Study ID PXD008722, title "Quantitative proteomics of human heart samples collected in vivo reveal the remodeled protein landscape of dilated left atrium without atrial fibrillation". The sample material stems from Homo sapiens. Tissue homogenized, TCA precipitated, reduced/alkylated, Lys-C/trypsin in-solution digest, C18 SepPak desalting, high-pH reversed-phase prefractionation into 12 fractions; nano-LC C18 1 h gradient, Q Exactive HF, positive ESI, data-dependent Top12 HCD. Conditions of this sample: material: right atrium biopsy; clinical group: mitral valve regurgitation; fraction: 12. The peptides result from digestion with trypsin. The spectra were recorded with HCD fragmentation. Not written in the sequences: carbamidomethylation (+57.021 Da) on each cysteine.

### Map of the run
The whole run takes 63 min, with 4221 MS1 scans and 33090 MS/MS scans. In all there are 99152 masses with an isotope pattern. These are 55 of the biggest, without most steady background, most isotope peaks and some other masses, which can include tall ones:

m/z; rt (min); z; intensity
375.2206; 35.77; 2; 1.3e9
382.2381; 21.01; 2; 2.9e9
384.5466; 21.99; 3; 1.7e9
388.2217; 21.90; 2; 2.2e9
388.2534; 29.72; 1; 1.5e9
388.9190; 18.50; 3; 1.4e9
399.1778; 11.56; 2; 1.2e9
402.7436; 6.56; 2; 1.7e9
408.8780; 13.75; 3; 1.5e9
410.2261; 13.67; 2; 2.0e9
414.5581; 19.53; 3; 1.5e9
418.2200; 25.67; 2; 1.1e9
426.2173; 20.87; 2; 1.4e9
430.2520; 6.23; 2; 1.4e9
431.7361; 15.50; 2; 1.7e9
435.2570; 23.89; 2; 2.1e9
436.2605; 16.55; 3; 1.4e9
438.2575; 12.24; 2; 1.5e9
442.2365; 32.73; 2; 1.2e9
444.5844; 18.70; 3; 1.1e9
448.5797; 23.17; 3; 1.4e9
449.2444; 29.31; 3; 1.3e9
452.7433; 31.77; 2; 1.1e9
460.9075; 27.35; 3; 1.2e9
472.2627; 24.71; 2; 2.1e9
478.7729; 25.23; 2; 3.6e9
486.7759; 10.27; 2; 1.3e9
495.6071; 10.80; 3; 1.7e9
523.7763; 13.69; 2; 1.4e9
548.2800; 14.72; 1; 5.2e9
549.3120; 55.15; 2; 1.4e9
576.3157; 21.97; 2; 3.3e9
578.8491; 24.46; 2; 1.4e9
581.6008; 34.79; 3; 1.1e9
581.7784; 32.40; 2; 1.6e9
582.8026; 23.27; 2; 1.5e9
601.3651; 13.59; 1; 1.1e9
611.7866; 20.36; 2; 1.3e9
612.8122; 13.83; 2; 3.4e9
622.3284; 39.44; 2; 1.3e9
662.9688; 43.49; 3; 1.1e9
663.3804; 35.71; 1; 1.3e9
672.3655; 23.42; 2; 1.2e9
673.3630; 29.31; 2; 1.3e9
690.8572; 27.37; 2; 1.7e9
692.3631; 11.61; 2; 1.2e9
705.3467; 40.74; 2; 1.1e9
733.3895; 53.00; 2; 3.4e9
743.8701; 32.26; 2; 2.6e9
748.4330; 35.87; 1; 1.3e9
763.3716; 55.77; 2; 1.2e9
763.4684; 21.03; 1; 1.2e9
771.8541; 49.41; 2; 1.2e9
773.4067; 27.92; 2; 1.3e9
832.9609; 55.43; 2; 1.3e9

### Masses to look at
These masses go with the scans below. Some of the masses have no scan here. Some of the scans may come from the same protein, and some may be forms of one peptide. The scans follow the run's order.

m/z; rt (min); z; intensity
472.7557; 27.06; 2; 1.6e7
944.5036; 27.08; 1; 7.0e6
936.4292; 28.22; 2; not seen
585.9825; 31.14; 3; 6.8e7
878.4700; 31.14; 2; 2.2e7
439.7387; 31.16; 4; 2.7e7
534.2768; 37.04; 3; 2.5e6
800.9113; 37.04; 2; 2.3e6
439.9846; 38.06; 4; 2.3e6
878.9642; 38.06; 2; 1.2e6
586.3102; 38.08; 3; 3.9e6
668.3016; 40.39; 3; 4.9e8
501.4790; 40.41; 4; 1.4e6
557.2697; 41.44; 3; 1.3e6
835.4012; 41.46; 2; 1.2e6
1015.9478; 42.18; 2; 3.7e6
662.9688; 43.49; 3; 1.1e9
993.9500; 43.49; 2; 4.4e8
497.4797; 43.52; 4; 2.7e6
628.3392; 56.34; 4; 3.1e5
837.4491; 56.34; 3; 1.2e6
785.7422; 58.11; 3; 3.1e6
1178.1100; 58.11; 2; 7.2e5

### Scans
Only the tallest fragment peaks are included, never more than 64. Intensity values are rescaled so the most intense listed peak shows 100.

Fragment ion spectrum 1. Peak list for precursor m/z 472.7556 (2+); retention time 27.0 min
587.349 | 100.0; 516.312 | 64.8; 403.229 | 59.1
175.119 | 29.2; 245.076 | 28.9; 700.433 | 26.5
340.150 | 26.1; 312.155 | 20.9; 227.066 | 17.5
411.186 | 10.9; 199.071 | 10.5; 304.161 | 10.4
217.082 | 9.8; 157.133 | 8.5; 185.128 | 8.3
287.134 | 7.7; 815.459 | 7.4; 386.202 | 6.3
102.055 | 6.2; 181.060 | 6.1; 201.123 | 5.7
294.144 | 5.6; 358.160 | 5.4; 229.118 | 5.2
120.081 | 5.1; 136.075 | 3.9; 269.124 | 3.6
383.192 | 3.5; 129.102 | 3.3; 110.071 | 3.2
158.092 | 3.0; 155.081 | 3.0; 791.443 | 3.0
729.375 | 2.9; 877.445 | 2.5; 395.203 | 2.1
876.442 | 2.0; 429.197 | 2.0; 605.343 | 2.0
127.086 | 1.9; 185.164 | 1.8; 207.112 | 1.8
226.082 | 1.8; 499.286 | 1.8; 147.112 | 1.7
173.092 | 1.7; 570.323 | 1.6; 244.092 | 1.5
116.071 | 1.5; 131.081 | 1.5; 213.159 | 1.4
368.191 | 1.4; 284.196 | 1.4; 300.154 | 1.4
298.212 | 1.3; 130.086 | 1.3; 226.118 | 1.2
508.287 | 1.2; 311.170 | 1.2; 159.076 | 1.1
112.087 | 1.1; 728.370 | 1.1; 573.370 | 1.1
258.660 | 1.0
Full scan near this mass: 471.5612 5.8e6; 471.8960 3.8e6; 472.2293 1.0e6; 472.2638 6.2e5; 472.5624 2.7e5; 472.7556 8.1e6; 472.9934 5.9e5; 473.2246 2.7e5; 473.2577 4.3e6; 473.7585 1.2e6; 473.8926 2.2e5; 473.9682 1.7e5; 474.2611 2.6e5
Explained peaks:
ion	m/z
y1	175.119
y2	304.161
y3	403.229
y4	516.312
y4²⁺	258.660
y5	587.349
y6	700.433
y7	815.459
b2	245.076
b3	358.160
b4	429.197
y1-NH3	158.092
y2-NH3	287.134
y3-NH3	386.202
y4-NH3	499.286
y5-NH3	570.323
b2-H2O	227.066
b3-H2O	340.150
b4-H2O	411.186
a1	102.055
a2	217.082
IA-CO internal	157.133
IA internal	185.128
IV-CO internal	185.164
N[Deamidated]I-CO internal	201.123
IV internal	213.159
N[Deamidated]I internal	229.118
AIV internal	284.196
IAI internal	298.212
N[Deamidated]IA internal	300.154
imm(R-NH3)	112.087
Peptide candidates:
- EN[Deamidated]IAIVER, near certain, 99%
From: Myosin-6 (MYH6, P13533) (or a close relative)

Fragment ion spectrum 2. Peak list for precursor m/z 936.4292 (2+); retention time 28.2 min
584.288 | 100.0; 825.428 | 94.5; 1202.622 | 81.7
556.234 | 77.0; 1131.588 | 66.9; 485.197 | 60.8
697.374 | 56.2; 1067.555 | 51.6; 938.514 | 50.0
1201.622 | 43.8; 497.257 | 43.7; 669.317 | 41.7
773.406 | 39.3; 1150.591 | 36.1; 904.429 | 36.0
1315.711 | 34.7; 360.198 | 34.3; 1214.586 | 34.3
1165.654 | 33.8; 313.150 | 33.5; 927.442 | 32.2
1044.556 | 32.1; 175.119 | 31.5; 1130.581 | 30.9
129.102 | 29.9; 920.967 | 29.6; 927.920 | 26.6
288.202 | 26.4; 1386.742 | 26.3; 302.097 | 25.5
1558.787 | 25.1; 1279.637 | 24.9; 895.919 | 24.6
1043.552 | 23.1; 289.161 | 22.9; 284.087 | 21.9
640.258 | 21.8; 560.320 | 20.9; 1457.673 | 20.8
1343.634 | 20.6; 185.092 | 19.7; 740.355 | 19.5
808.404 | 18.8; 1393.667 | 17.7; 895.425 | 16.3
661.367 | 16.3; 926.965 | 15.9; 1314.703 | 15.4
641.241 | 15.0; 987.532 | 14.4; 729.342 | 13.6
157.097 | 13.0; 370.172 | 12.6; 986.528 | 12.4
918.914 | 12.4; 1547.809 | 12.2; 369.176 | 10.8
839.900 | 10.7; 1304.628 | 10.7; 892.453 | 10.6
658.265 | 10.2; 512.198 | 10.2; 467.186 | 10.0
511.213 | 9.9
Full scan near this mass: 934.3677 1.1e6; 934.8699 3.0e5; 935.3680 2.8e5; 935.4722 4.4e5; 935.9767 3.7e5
Explained peaks:
ion	m/z
y1	175.119
y2	289.161
y3	360.198
y4	497.257
y5	584.288
y6	697.374
y7	825.428
y8	938.514
y9	1067.555
y10	1214.586
y11	1343.634
y12	1457.673
y12²⁺	729.342
b3	302.097
b6	658.265
y7-NH3	808.404
y10-CH4SO	1150.591
y11-CH4SO	1279.637
b3-H2O	284.087
b5-H2O	511.213
b5-NH3	512.198
b6-H2O	640.258
b6-NH3	641.241
parent-CH4SO²⁺	904.429
parent-NH3²⁺	927.920
Peptide candidates:
- EGDLNEM[Oxidation]EIQLSHANR, near certain, 99%
From: Myosin-6 (MYH6, P13533) (or a close relative)

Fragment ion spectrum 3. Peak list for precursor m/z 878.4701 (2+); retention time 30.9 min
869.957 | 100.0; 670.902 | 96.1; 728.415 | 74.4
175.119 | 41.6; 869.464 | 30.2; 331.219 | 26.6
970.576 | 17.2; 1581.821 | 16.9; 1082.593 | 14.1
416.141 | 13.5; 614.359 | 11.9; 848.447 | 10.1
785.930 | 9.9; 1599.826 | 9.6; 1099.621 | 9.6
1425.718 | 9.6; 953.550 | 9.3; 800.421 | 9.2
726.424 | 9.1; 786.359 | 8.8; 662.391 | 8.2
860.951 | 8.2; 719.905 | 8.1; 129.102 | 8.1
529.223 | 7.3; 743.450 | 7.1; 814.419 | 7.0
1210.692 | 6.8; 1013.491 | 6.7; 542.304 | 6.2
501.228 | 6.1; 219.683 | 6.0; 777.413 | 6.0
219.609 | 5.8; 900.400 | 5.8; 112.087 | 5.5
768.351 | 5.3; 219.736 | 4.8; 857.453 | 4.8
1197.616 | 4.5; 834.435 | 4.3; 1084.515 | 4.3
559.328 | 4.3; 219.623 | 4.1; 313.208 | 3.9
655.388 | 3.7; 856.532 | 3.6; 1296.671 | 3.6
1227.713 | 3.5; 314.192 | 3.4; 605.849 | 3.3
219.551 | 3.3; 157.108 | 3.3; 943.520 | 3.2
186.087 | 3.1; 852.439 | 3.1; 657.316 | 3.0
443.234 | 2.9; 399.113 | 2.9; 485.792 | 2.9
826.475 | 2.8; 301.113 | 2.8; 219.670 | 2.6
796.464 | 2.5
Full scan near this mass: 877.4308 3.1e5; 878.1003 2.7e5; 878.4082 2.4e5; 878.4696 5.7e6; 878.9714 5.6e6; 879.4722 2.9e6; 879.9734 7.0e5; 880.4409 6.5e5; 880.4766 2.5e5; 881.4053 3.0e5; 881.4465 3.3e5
Explained peaks:
ion	m/z
y1	175.119
y2	331.219
y4	559.328
y6	743.450
y7	856.532
y8	970.576
y8²⁺	485.792
y9	1099.621
y10	1227.713
y10²⁺	614.359
y11²⁺	670.902
y12²⁺	728.415
y13²⁺	785.930
b2	186.087
b3	301.113
b4	416.141
b5	529.223
b6	657.316
b7	786.359
b8	900.400
b9	1013.491
b10	1084.515
b11	1197.616
b12	1296.671
b13	1425.718
b14	1581.821
y1-H2O	157.108
y2-H2O	313.208
y2-NH3	314.192
y3-NH3	443.234
y4-NH3	542.304
y5-NH3	655.388
y6-NH3	726.424
y8-NH3	953.550
y9-NH3	1082.593
y10-NH3	1210.692
y10-NH3²⁺	605.849
y11-NH3²⁺	662.391
y12-NH3²⁺	719.905
y13-NH3²⁺	777.413
y14-NH3²⁺	834.435
b4-NH3	399.113
b7-H2O	768.351
a5	501.228
parent-H2O²⁺	869.464
parent-NH3²⁺	869.957
imm(R-NH3)	112.087
Peptide candidates:
- ANDDLKENIAIVERR, near certain, 99%
From: Myosin-6 (MYH6, P13533) (or a close relative)

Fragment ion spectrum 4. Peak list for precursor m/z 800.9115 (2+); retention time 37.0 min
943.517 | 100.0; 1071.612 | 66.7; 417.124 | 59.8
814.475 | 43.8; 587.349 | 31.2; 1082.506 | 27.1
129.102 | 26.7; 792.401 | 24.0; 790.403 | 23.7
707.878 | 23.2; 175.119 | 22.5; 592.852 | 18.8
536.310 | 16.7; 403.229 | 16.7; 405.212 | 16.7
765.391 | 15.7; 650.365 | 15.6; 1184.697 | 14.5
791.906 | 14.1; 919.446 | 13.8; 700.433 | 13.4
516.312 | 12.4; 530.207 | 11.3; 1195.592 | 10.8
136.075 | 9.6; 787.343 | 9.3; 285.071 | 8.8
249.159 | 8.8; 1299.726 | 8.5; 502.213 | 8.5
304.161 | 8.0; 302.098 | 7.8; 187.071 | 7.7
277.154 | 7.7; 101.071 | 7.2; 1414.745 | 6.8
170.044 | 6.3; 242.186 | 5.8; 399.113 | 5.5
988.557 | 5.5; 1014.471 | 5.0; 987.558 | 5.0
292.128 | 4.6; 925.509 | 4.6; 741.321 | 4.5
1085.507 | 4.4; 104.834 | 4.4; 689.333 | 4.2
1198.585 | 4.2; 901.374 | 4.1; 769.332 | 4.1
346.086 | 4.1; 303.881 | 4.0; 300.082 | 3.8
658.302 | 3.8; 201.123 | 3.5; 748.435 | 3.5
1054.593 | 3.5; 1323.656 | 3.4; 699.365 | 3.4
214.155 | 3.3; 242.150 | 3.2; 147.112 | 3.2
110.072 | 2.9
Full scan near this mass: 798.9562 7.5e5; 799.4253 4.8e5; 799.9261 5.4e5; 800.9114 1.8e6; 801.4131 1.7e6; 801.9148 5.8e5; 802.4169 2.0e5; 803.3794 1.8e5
Compared with scan 1, the neutral mass is about 656.31 Da heavier. Shared peaks include that scan's y1, y2, y3, y4, y5 and y6. Shifted by that mass: that scan's b3 to 1014.471 (b9 here), b4 to 1085.507 (b10 here).
Explained peaks:
ion	m/z
y1	175.119
y2	304.161
y3	403.229
y4	516.312
y5	587.349
y6	700.433
y7	814.475
y8	943.517
y9	1071.612
y9²⁺	536.310
y10	1184.697
y10²⁺	592.852
y11	1299.726
y11²⁺	650.365
y12	1414.745
y12²⁺	707.878
y13²⁺	765.391
b2	187.071
b3	302.098
b4	417.124
b5	530.207
b6	658.302
b7	787.343
b9	1014.471
b10	1085.507
b11	1198.585
y8-H2O	925.509
y9-NH3	1054.593
y12-NH3²⁺	699.365
b2-NH3	170.044
b3-NH3	285.071
b4-H2O	399.113
b7-H2O	769.332
a5	502.213
parent-H2O²⁺	791.906
parent-NH3²⁺	792.401
LK internal	242.186
N[Deamidated]DD internal	346.086
Peptide candidates:
- AN[Deamidated]DDLKENIAIVER, near certain, 98%
From: Myosin-6 (MYH6, P13533) (or a close relative)

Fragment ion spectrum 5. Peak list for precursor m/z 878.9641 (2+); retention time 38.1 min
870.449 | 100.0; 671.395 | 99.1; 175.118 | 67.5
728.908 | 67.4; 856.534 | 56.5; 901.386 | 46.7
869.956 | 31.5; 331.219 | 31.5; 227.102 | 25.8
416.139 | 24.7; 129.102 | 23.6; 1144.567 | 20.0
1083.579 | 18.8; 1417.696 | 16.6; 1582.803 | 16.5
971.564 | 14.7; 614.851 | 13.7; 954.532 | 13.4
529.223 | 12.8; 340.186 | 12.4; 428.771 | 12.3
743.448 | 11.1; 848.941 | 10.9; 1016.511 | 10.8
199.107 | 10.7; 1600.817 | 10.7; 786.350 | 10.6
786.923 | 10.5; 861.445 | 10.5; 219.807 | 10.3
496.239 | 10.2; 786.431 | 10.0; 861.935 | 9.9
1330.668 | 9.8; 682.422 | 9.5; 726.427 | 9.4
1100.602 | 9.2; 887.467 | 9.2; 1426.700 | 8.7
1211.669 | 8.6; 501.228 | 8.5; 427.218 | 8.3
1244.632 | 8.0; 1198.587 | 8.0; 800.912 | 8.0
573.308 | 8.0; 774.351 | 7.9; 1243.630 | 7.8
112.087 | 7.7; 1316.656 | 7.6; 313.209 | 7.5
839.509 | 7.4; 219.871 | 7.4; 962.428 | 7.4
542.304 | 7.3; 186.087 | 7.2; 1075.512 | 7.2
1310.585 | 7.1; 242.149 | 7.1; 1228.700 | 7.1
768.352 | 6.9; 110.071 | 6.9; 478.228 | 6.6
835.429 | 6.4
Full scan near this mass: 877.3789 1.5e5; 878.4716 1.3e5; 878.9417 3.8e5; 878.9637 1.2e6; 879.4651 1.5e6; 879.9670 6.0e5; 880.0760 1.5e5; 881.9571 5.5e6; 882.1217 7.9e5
Relative to scan 3, the neutral mass is about 0.99 Da heavier. Recurring here: scan 3's b2, b4, b5, y1, y2, y6 and y7. Moved by the same mass: that scan's b8 to 901.386, b11 to 1198.587, b13 to 1426.700, b14 to 1582.803, y8 to 971.564.
Explained peaks:
ion	m/z
y1	175.118
y2	331.219
y6	743.448
y7	856.534
y7²⁺	428.771
y8	971.564
y9	1100.602
y10	1228.700
y10²⁺	614.851
y11²⁺	671.395
y12²⁺	728.908
b2	186.087
b4	416.139
b5	529.223
b8	901.386
b11	1198.587
b13	1426.700
b14	1582.803
y2-H2O	313.209
y4-NH3	542.304
y6-NH3	726.427
y7-NH3	839.509
y8-NH3	954.532
y9-NH3	1083.579
y10-NH3	1211.669
b7-H2O	768.352
a5	501.228
parent-H2O²⁺	869.956
parent-NH3²⁺	870.449
imm(R-NH3)	112.087
Peptide candidates:
- ANDDLKEN[Deamidated]IAIVERR, near certain, 99%
From: Myosin-6 (MYH6, P13533) (or a close relative)

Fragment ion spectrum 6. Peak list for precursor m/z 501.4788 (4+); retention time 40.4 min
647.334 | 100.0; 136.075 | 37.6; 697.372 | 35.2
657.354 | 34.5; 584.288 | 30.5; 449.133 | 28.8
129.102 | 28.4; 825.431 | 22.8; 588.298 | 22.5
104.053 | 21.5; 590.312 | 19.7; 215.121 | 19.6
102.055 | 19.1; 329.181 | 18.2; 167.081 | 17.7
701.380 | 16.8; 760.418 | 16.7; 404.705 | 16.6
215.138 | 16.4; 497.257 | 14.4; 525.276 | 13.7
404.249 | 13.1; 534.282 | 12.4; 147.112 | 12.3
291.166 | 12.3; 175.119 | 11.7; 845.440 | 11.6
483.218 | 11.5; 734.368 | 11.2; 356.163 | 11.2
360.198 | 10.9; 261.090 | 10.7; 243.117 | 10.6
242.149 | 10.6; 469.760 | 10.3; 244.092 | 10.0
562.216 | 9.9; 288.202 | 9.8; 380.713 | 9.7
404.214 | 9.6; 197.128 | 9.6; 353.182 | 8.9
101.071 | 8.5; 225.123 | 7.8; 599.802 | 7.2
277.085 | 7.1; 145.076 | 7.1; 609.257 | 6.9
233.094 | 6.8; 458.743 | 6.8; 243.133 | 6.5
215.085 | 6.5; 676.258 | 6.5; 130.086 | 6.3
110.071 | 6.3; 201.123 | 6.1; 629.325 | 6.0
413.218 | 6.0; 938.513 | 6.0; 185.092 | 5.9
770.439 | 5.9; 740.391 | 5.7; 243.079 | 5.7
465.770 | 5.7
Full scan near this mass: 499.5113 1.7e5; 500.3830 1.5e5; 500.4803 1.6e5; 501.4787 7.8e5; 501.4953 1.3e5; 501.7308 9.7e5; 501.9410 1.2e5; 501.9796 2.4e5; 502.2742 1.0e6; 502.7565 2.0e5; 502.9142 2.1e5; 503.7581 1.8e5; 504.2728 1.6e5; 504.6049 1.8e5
Relative to scan 2, the neutral mass is about 131.04 Da heavier. Recurring here: scan 2's y1, y3, y4, y5, y6, y7 and y8.
Explained peaks:
ion	m/z
y1	175.119
y3	360.198
y4	497.257
y5	584.288
y6	697.372
y7	825.431
y7²⁺	413.218
y8	938.513
y8²⁺	469.760
y9²⁺	534.282
y10²⁺	599.802
b2	277.085
b4	449.133
b5	562.216
b6	676.258
y7-H2O²⁺	404.214
y7-NH3²⁺	404.705
y9-H2O²⁺	525.276
QLS internal	329.181
imm(Q)	101.071
imm(E)	102.055
imm(M)	104.053
imm(H)	110.071
Peptide candidates:
- M[Oxidation]EGDLNEMEIQLSHANR, near certain, 99%
From: Myosin-6 (MYH6, P13533) (or a close relative)

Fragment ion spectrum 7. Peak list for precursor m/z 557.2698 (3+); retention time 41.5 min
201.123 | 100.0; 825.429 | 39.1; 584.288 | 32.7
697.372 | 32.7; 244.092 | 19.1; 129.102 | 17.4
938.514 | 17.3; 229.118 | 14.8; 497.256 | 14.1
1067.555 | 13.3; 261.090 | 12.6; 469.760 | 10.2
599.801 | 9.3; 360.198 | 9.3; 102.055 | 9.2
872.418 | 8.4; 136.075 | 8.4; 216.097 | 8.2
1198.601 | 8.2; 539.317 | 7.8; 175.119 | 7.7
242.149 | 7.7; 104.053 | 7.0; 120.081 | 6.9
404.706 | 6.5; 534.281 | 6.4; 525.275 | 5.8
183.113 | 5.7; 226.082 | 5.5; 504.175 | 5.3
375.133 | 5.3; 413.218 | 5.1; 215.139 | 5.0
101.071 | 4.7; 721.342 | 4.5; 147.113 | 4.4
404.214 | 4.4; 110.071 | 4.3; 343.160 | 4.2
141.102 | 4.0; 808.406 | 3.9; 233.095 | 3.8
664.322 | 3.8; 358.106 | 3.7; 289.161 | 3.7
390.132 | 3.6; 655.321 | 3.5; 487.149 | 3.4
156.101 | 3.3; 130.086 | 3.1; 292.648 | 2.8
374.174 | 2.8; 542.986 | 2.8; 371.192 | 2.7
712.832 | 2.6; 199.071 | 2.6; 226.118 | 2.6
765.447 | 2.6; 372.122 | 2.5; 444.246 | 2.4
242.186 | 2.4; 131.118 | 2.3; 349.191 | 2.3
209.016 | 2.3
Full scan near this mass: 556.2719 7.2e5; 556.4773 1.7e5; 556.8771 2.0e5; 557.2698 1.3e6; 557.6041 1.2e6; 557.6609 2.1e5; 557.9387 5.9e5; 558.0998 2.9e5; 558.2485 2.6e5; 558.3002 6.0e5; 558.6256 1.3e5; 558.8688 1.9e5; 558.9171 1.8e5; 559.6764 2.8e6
Compared with scan 2, this peptide measures about 202.06 Da lighter. Recurring here: scan 2's y2, y3, y4, y5, y6, y7, y8 and y9.
Explained peaks:
ion	m/z
y1	175.119
y2	289.161
y3	360.198
y4	497.256
y5	584.288
y5²⁺	292.648
y6	697.372
y6²⁺	349.191
y7	825.429
y7²⁺	413.218
y8	938.514
y8²⁺	469.760
y9	1067.555
y9²⁺	534.281
y10	1198.601
y10²⁺	599.801
y11²⁺	664.322
y12²⁺	721.342
b2	229.118
b3	343.160
y7-NH3	808.406
y7-H2O²⁺	404.214
y7-NH3²⁺	404.706
y9-H2O²⁺	525.275
y11-H2O²⁺	655.321
y12-NH3²⁺	712.832
a2	201.123
NE-CO internal	216.097
NE-H2O internal	226.082
EM-CO internal	233.095
IQ internal	242.149
NE internal	244.092
EM internal	261.090
EIQ internal	371.192
EME-H2O internal	372.122
MEI internal	374.174
NEM internal	375.133
EME internal	390.132
NEME internal	504.175
imm(Q)	101.071
imm(E)	102.055
imm(M)	104.053
imm(H)	110.071
Peptide candidates:
- DLNEMEIQLSHANR, near certain, 99%
From: Myosin-6 (MYH6, P13533) (or a close relative)

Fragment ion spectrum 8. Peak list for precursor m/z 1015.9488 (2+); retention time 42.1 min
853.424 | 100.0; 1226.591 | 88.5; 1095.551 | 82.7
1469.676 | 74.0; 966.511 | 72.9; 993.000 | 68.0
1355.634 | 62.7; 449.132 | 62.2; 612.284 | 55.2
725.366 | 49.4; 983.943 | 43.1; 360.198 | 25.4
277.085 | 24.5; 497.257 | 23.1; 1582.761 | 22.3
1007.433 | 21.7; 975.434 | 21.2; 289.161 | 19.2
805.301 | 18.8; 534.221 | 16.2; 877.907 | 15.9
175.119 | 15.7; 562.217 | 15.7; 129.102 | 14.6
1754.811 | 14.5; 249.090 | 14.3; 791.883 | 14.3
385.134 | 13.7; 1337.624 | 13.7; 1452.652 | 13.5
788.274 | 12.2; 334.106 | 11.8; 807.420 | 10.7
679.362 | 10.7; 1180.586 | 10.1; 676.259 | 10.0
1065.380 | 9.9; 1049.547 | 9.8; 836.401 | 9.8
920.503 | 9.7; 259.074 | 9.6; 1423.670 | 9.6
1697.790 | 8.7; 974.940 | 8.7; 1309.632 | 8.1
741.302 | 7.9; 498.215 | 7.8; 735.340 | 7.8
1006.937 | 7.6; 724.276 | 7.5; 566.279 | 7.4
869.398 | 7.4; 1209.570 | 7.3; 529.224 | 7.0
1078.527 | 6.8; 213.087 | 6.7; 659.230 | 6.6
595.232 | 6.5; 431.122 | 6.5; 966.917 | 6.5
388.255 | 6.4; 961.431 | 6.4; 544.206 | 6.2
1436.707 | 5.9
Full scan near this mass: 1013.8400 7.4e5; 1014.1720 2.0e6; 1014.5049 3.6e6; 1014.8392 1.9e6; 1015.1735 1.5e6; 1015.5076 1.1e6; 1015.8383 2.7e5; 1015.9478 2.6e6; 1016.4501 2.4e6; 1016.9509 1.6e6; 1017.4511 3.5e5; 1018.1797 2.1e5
Relative to scan 6, this peptide measures about 28.00 Da heavier. The peaks in common include that scan's b2, b4, b5, b6, y1, y3 and y4. Shifted by that mass: scan 6's y5 to 612.284, y6 to 725.366, y7 to 853.424, y8 to 966.511.
Explained peaks:
ion	m/z
y1	175.119
y2	289.161
y3	360.198
y4	497.257
y5	612.284
y6	725.366
y7	853.424
y8	966.511
y9	1095.551
y10	1226.591
y11	1355.634
y12	1469.676
y12²⁺	735.340
y13	1582.761
y13²⁺	791.883
y14	1697.790
y15	1754.811
y15²⁺	877.907
b2	277.085
b3	334.106
b4	449.132
b5	562.217
b6	676.259
b7	805.301
b9	1065.380
y7-NH3	836.401
y9-NH3	1078.527
y10-NH3	1209.570
y11-H2O	1337.624
y12-NH3	1452.652
y15-NH3²⁺	869.398
b2-CH4SO	213.087
b2-H2O	259.074
b4-CH4SO	385.134
b4-H2O	431.122
b5-CH4SO	498.215
b5-H2O	544.206
b6-NH3	659.230
b7-CH4SO	741.302
b7-NH3	788.274
a2	249.090
a5	534.221
parent-CH4SO²⁺	983.943
parent-H2O²⁺	1006.937
parent-NH3²⁺	1007.433
Peptide candidates:
- M[Oxidation]EGDLNEMEIQLS[Formyl]HANR, very likely, 90%
From: Myosin-6 (MYH6, P13533) (or a close relative)

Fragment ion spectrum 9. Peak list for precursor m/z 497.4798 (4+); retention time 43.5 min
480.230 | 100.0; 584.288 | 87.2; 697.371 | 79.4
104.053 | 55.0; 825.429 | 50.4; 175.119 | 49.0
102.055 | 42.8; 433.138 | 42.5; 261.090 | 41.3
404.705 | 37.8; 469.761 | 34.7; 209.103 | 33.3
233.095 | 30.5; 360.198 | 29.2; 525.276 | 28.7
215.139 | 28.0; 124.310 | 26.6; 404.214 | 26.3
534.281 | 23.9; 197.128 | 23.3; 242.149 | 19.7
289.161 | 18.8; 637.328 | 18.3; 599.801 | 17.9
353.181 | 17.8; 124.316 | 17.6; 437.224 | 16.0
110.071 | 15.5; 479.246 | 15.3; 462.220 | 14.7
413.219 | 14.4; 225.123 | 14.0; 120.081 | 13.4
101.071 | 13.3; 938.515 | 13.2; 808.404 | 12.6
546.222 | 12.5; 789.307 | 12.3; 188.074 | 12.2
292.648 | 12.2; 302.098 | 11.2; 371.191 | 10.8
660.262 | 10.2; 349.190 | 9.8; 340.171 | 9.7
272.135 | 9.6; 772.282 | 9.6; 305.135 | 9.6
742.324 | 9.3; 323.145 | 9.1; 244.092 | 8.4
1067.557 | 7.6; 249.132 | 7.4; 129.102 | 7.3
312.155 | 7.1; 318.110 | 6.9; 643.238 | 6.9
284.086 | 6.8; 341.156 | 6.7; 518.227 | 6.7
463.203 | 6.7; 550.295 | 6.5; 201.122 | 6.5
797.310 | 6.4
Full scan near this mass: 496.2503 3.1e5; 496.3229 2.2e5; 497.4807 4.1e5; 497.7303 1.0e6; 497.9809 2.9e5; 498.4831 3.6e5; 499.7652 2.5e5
Compared with scan 6, this peptide measures about 16.00 Da lighter. Recurring here: that scan's y5, y6, y7, y7²⁺, y8, y8²⁺, y9²⁺ and y10²⁺. Moved by the same mass: that scan's b2 to 261.090, b4 to 433.138, b5 to 546.222, b6 to 660.262.
Explained peaks:
ion	m/z
y1	175.119
y2	289.161
y3	360.198
y4²⁺	249.132
y5	584.288
y5²⁺	292.648
y6	697.371
y6²⁺	349.190
y7	825.429
y7²⁺	413.219
y8	938.515
y8²⁺	469.761
y9	1067.557
y9²⁺	534.281
y10²⁺	599.801
b2	261.090
b3	318.110
b4	433.138
b5	546.222
b6	660.262
b7	789.307
y2-NH3	272.135
y4-H2O	479.246
y4-NH3	480.230
y7-NH3	808.404
y7-H2O²⁺	404.214
y7-NH3²⁺	404.705
y9-H2O²⁺	525.276
b6-NH3	643.238
b7-NH3	772.282
a2	233.095
a5	518.227
LS internal	201.122
HA internal	209.103
IQ internal	242.149
NE internal	244.092
EGD-H2O internal	284.086
EGD internal	302.098
HAN internal	323.145
EIQ-H2O internal	353.181
EIQ internal	371.191
imm(Q)	101.071
imm(E)	102.055
imm(M)	104.053
imm(H)	110.071
Peptide candidates:
- MEGDLNEMEIQLSHANR, near certain, 99%
From: Myosin-6 (MYH6, P13533) (or a close relative)

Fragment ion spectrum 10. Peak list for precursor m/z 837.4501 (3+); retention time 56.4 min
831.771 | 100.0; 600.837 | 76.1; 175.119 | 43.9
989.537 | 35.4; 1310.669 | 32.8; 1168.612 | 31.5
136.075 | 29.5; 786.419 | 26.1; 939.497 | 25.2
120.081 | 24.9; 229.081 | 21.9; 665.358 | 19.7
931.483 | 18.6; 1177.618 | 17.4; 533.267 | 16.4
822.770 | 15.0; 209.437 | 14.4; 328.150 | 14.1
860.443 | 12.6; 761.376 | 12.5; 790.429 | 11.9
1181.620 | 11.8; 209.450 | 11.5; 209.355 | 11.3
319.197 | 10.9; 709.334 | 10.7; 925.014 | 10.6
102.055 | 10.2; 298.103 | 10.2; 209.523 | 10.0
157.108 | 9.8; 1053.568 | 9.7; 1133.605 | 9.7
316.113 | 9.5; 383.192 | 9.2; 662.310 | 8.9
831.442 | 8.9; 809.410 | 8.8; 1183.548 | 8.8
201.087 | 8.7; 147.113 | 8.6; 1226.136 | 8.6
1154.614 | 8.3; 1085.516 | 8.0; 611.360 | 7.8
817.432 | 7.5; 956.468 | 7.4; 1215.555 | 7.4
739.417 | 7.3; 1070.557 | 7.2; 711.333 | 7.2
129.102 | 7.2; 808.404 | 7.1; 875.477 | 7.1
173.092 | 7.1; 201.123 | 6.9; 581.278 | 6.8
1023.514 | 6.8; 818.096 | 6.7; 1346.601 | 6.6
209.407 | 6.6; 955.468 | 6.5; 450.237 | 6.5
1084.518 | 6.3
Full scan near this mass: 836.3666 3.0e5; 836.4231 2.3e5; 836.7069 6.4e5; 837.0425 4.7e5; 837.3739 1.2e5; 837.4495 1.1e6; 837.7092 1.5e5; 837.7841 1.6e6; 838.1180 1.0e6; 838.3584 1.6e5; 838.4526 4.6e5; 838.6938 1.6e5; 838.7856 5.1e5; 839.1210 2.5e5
Explained peaks:
ion	m/z
y1	175.119
y4	533.267
y5	662.310
y6	761.376
y7	860.443
y8	931.483
y10²⁺	600.837
y11²⁺	665.358
y13²⁺	786.419
y20²⁺	1177.618
b5	611.360
b6	739.417
b8	939.497
b10	1181.620
b11	1310.669
b13²⁺	790.429
b15²⁺	875.477
b16²⁺	925.014
b17²⁺	989.537
b18²⁺	1053.568
b20²⁺	1168.612
y1-H2O	157.108
y9-NH3	1070.557
b14-NH3²⁺	817.432
parent-H2O³⁺	831.442
parent-NH3³⁺	831.771
AE-CO internal	173.092
AE internal	201.087
imm(E)	102.055
Peptide candidates:
- RNNLLQAELEELRAVVEQTER, near certain, 99%
From: Myosin-6 (MYH6, P13533) (or a close relative)

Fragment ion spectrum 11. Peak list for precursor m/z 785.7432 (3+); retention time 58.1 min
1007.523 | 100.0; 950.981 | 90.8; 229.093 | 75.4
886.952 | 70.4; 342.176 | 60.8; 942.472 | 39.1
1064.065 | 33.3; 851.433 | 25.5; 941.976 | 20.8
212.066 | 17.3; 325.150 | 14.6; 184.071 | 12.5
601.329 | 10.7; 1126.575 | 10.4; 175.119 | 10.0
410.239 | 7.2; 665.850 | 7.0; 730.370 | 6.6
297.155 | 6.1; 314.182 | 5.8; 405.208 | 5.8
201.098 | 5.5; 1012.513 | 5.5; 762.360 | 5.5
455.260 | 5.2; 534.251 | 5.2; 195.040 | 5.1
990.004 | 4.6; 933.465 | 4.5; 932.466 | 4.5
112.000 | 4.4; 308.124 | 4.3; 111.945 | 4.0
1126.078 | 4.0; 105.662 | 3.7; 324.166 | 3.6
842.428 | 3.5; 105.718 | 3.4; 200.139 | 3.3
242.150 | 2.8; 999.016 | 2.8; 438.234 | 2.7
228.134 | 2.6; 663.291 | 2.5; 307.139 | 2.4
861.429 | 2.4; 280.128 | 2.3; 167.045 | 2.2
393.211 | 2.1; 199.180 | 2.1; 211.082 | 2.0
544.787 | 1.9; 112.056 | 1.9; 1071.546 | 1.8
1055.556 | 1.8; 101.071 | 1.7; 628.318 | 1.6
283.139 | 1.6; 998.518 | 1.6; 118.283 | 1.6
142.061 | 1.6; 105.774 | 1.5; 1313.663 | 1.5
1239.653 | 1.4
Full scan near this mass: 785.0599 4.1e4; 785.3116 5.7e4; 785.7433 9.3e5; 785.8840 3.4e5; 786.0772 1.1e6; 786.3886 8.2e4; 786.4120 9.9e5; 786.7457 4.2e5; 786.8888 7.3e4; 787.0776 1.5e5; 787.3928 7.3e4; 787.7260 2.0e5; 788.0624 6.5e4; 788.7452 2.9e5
Explained peaks:
ion	m/z
y1	175.119
y3	405.208
y4	534.251
y5	663.291
y6	762.360
y7	861.429
y8	932.466
y9²⁺	544.787
y10²⁺	601.329
y11²⁺	665.850
y12²⁺	730.370
y14²⁺	851.433
y15²⁺	886.952
y16²⁺	950.981
y17²⁺	1007.523
y18²⁺	1064.065
b2	229.093
b3	342.176
b4	455.260
y9-NH3	1071.546
y11-NH3	1313.663
y14-H2O²⁺	842.428
y16-H2O²⁺	941.976
y16-NH3²⁺	942.472
y17-H2O²⁺	998.518
y17-NH3²⁺	999.016
y18-NH3²⁺	1055.556
b2-H2O	211.082
b2-NH3	212.066
b3-H2O	324.166
b3-NH3	325.150
b4-NH3	438.234
a2	201.098
a3	314.182
NL-CO internal	200.139
NL internal	228.134
LQ internal	242.150
imm(Q)	101.071
y8+i	933.465
Peptide candidates:
- NNLLQAELEELRAVVEQ[Deamidated]TER, near certain, 99%
From: Myosin-6 (MYH6, P13533) (or a close relative)

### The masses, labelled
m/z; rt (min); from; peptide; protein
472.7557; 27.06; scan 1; EN[Deamidated]IAIVER; MYH6 (or a close relative)
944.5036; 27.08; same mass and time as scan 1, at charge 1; EN[Deamidated]IAIVER; MYH6 (or a close relative)
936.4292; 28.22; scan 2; EGDLNEM[Oxidation]EIQLSHANR; MYH6 (or a close relative)
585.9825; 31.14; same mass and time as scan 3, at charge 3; ANDDLKENIAIVERR; MYH6 (or a close relative)
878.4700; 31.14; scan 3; ANDDLKENIAIVERR; MYH6 (or a close relative)
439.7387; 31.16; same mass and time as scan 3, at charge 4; ANDDLKENIAIVERR; MYH6 (or a close relative)
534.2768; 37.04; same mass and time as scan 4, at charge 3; AN[Deamidated]DDLKENIAIVER; MYH6 (or a close relative)
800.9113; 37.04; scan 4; AN[Deamidated]DDLKENIAIVER; MYH6 (or a close relative)
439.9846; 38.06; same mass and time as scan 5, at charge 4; ANDDLKEN[Deamidated]IAIVERR; MYH6 (or a close relative)
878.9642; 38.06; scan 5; ANDDLKEN[Deamidated]IAIVERR; MYH6 (or a close relative)
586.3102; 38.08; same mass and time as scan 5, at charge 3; ANDDLKEN[Deamidated]IAIVERR; MYH6 (or a close relative)
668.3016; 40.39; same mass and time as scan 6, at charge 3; M[Oxidation]EGDLNEMEIQLSHANR; MYH6 (or a close relative)
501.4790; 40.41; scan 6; M[Oxidation]EGDLNEMEIQLSHANR; MYH6 (or a close relative)
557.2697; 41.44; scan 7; DLNEMEIQLSHANR; MYH6 (or a close relative)
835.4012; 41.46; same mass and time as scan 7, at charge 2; DLNEMEIQLSHANR; MYH6 (or a close relative)
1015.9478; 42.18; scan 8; M[Oxidation]EGDLNEMEIQLS[Formyl]HANR; MYH6 (or a close relative)
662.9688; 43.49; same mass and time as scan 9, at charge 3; MEGDLNEMEIQLSHANR; MYH6 (or a close relative)
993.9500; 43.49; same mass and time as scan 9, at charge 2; MEGDLNEMEIQLSHANR; MYH6 (or a close relative)
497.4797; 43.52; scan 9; MEGDLNEMEIQLSHANR; MYH6 (or a close relative)
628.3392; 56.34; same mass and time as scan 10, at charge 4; RNNLLQAELEELRAVVEQTER; MYH6 (or a close relative)
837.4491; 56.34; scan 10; RNNLLQAELEELRAVVEQTER; MYH6 (or a close relative)
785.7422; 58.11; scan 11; NNLLQAELEELRAVVEQ[Deamidated]TER; MYH6 (or a close relative)
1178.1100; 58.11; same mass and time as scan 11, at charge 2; NNLLQAELEELRAVVEQ[Deamidated]TER; MYH6 (or a close relative)

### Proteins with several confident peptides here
- Scans 1, 2, 3, 4, 5, 6, 7, 8, 9, 10 and 11: 8 peptides of Myosin-6 (MYH6, P13533). These scans cover residues 1620-1636 and 1665-1699 of its 1939 residues. Each could also come from a close relative.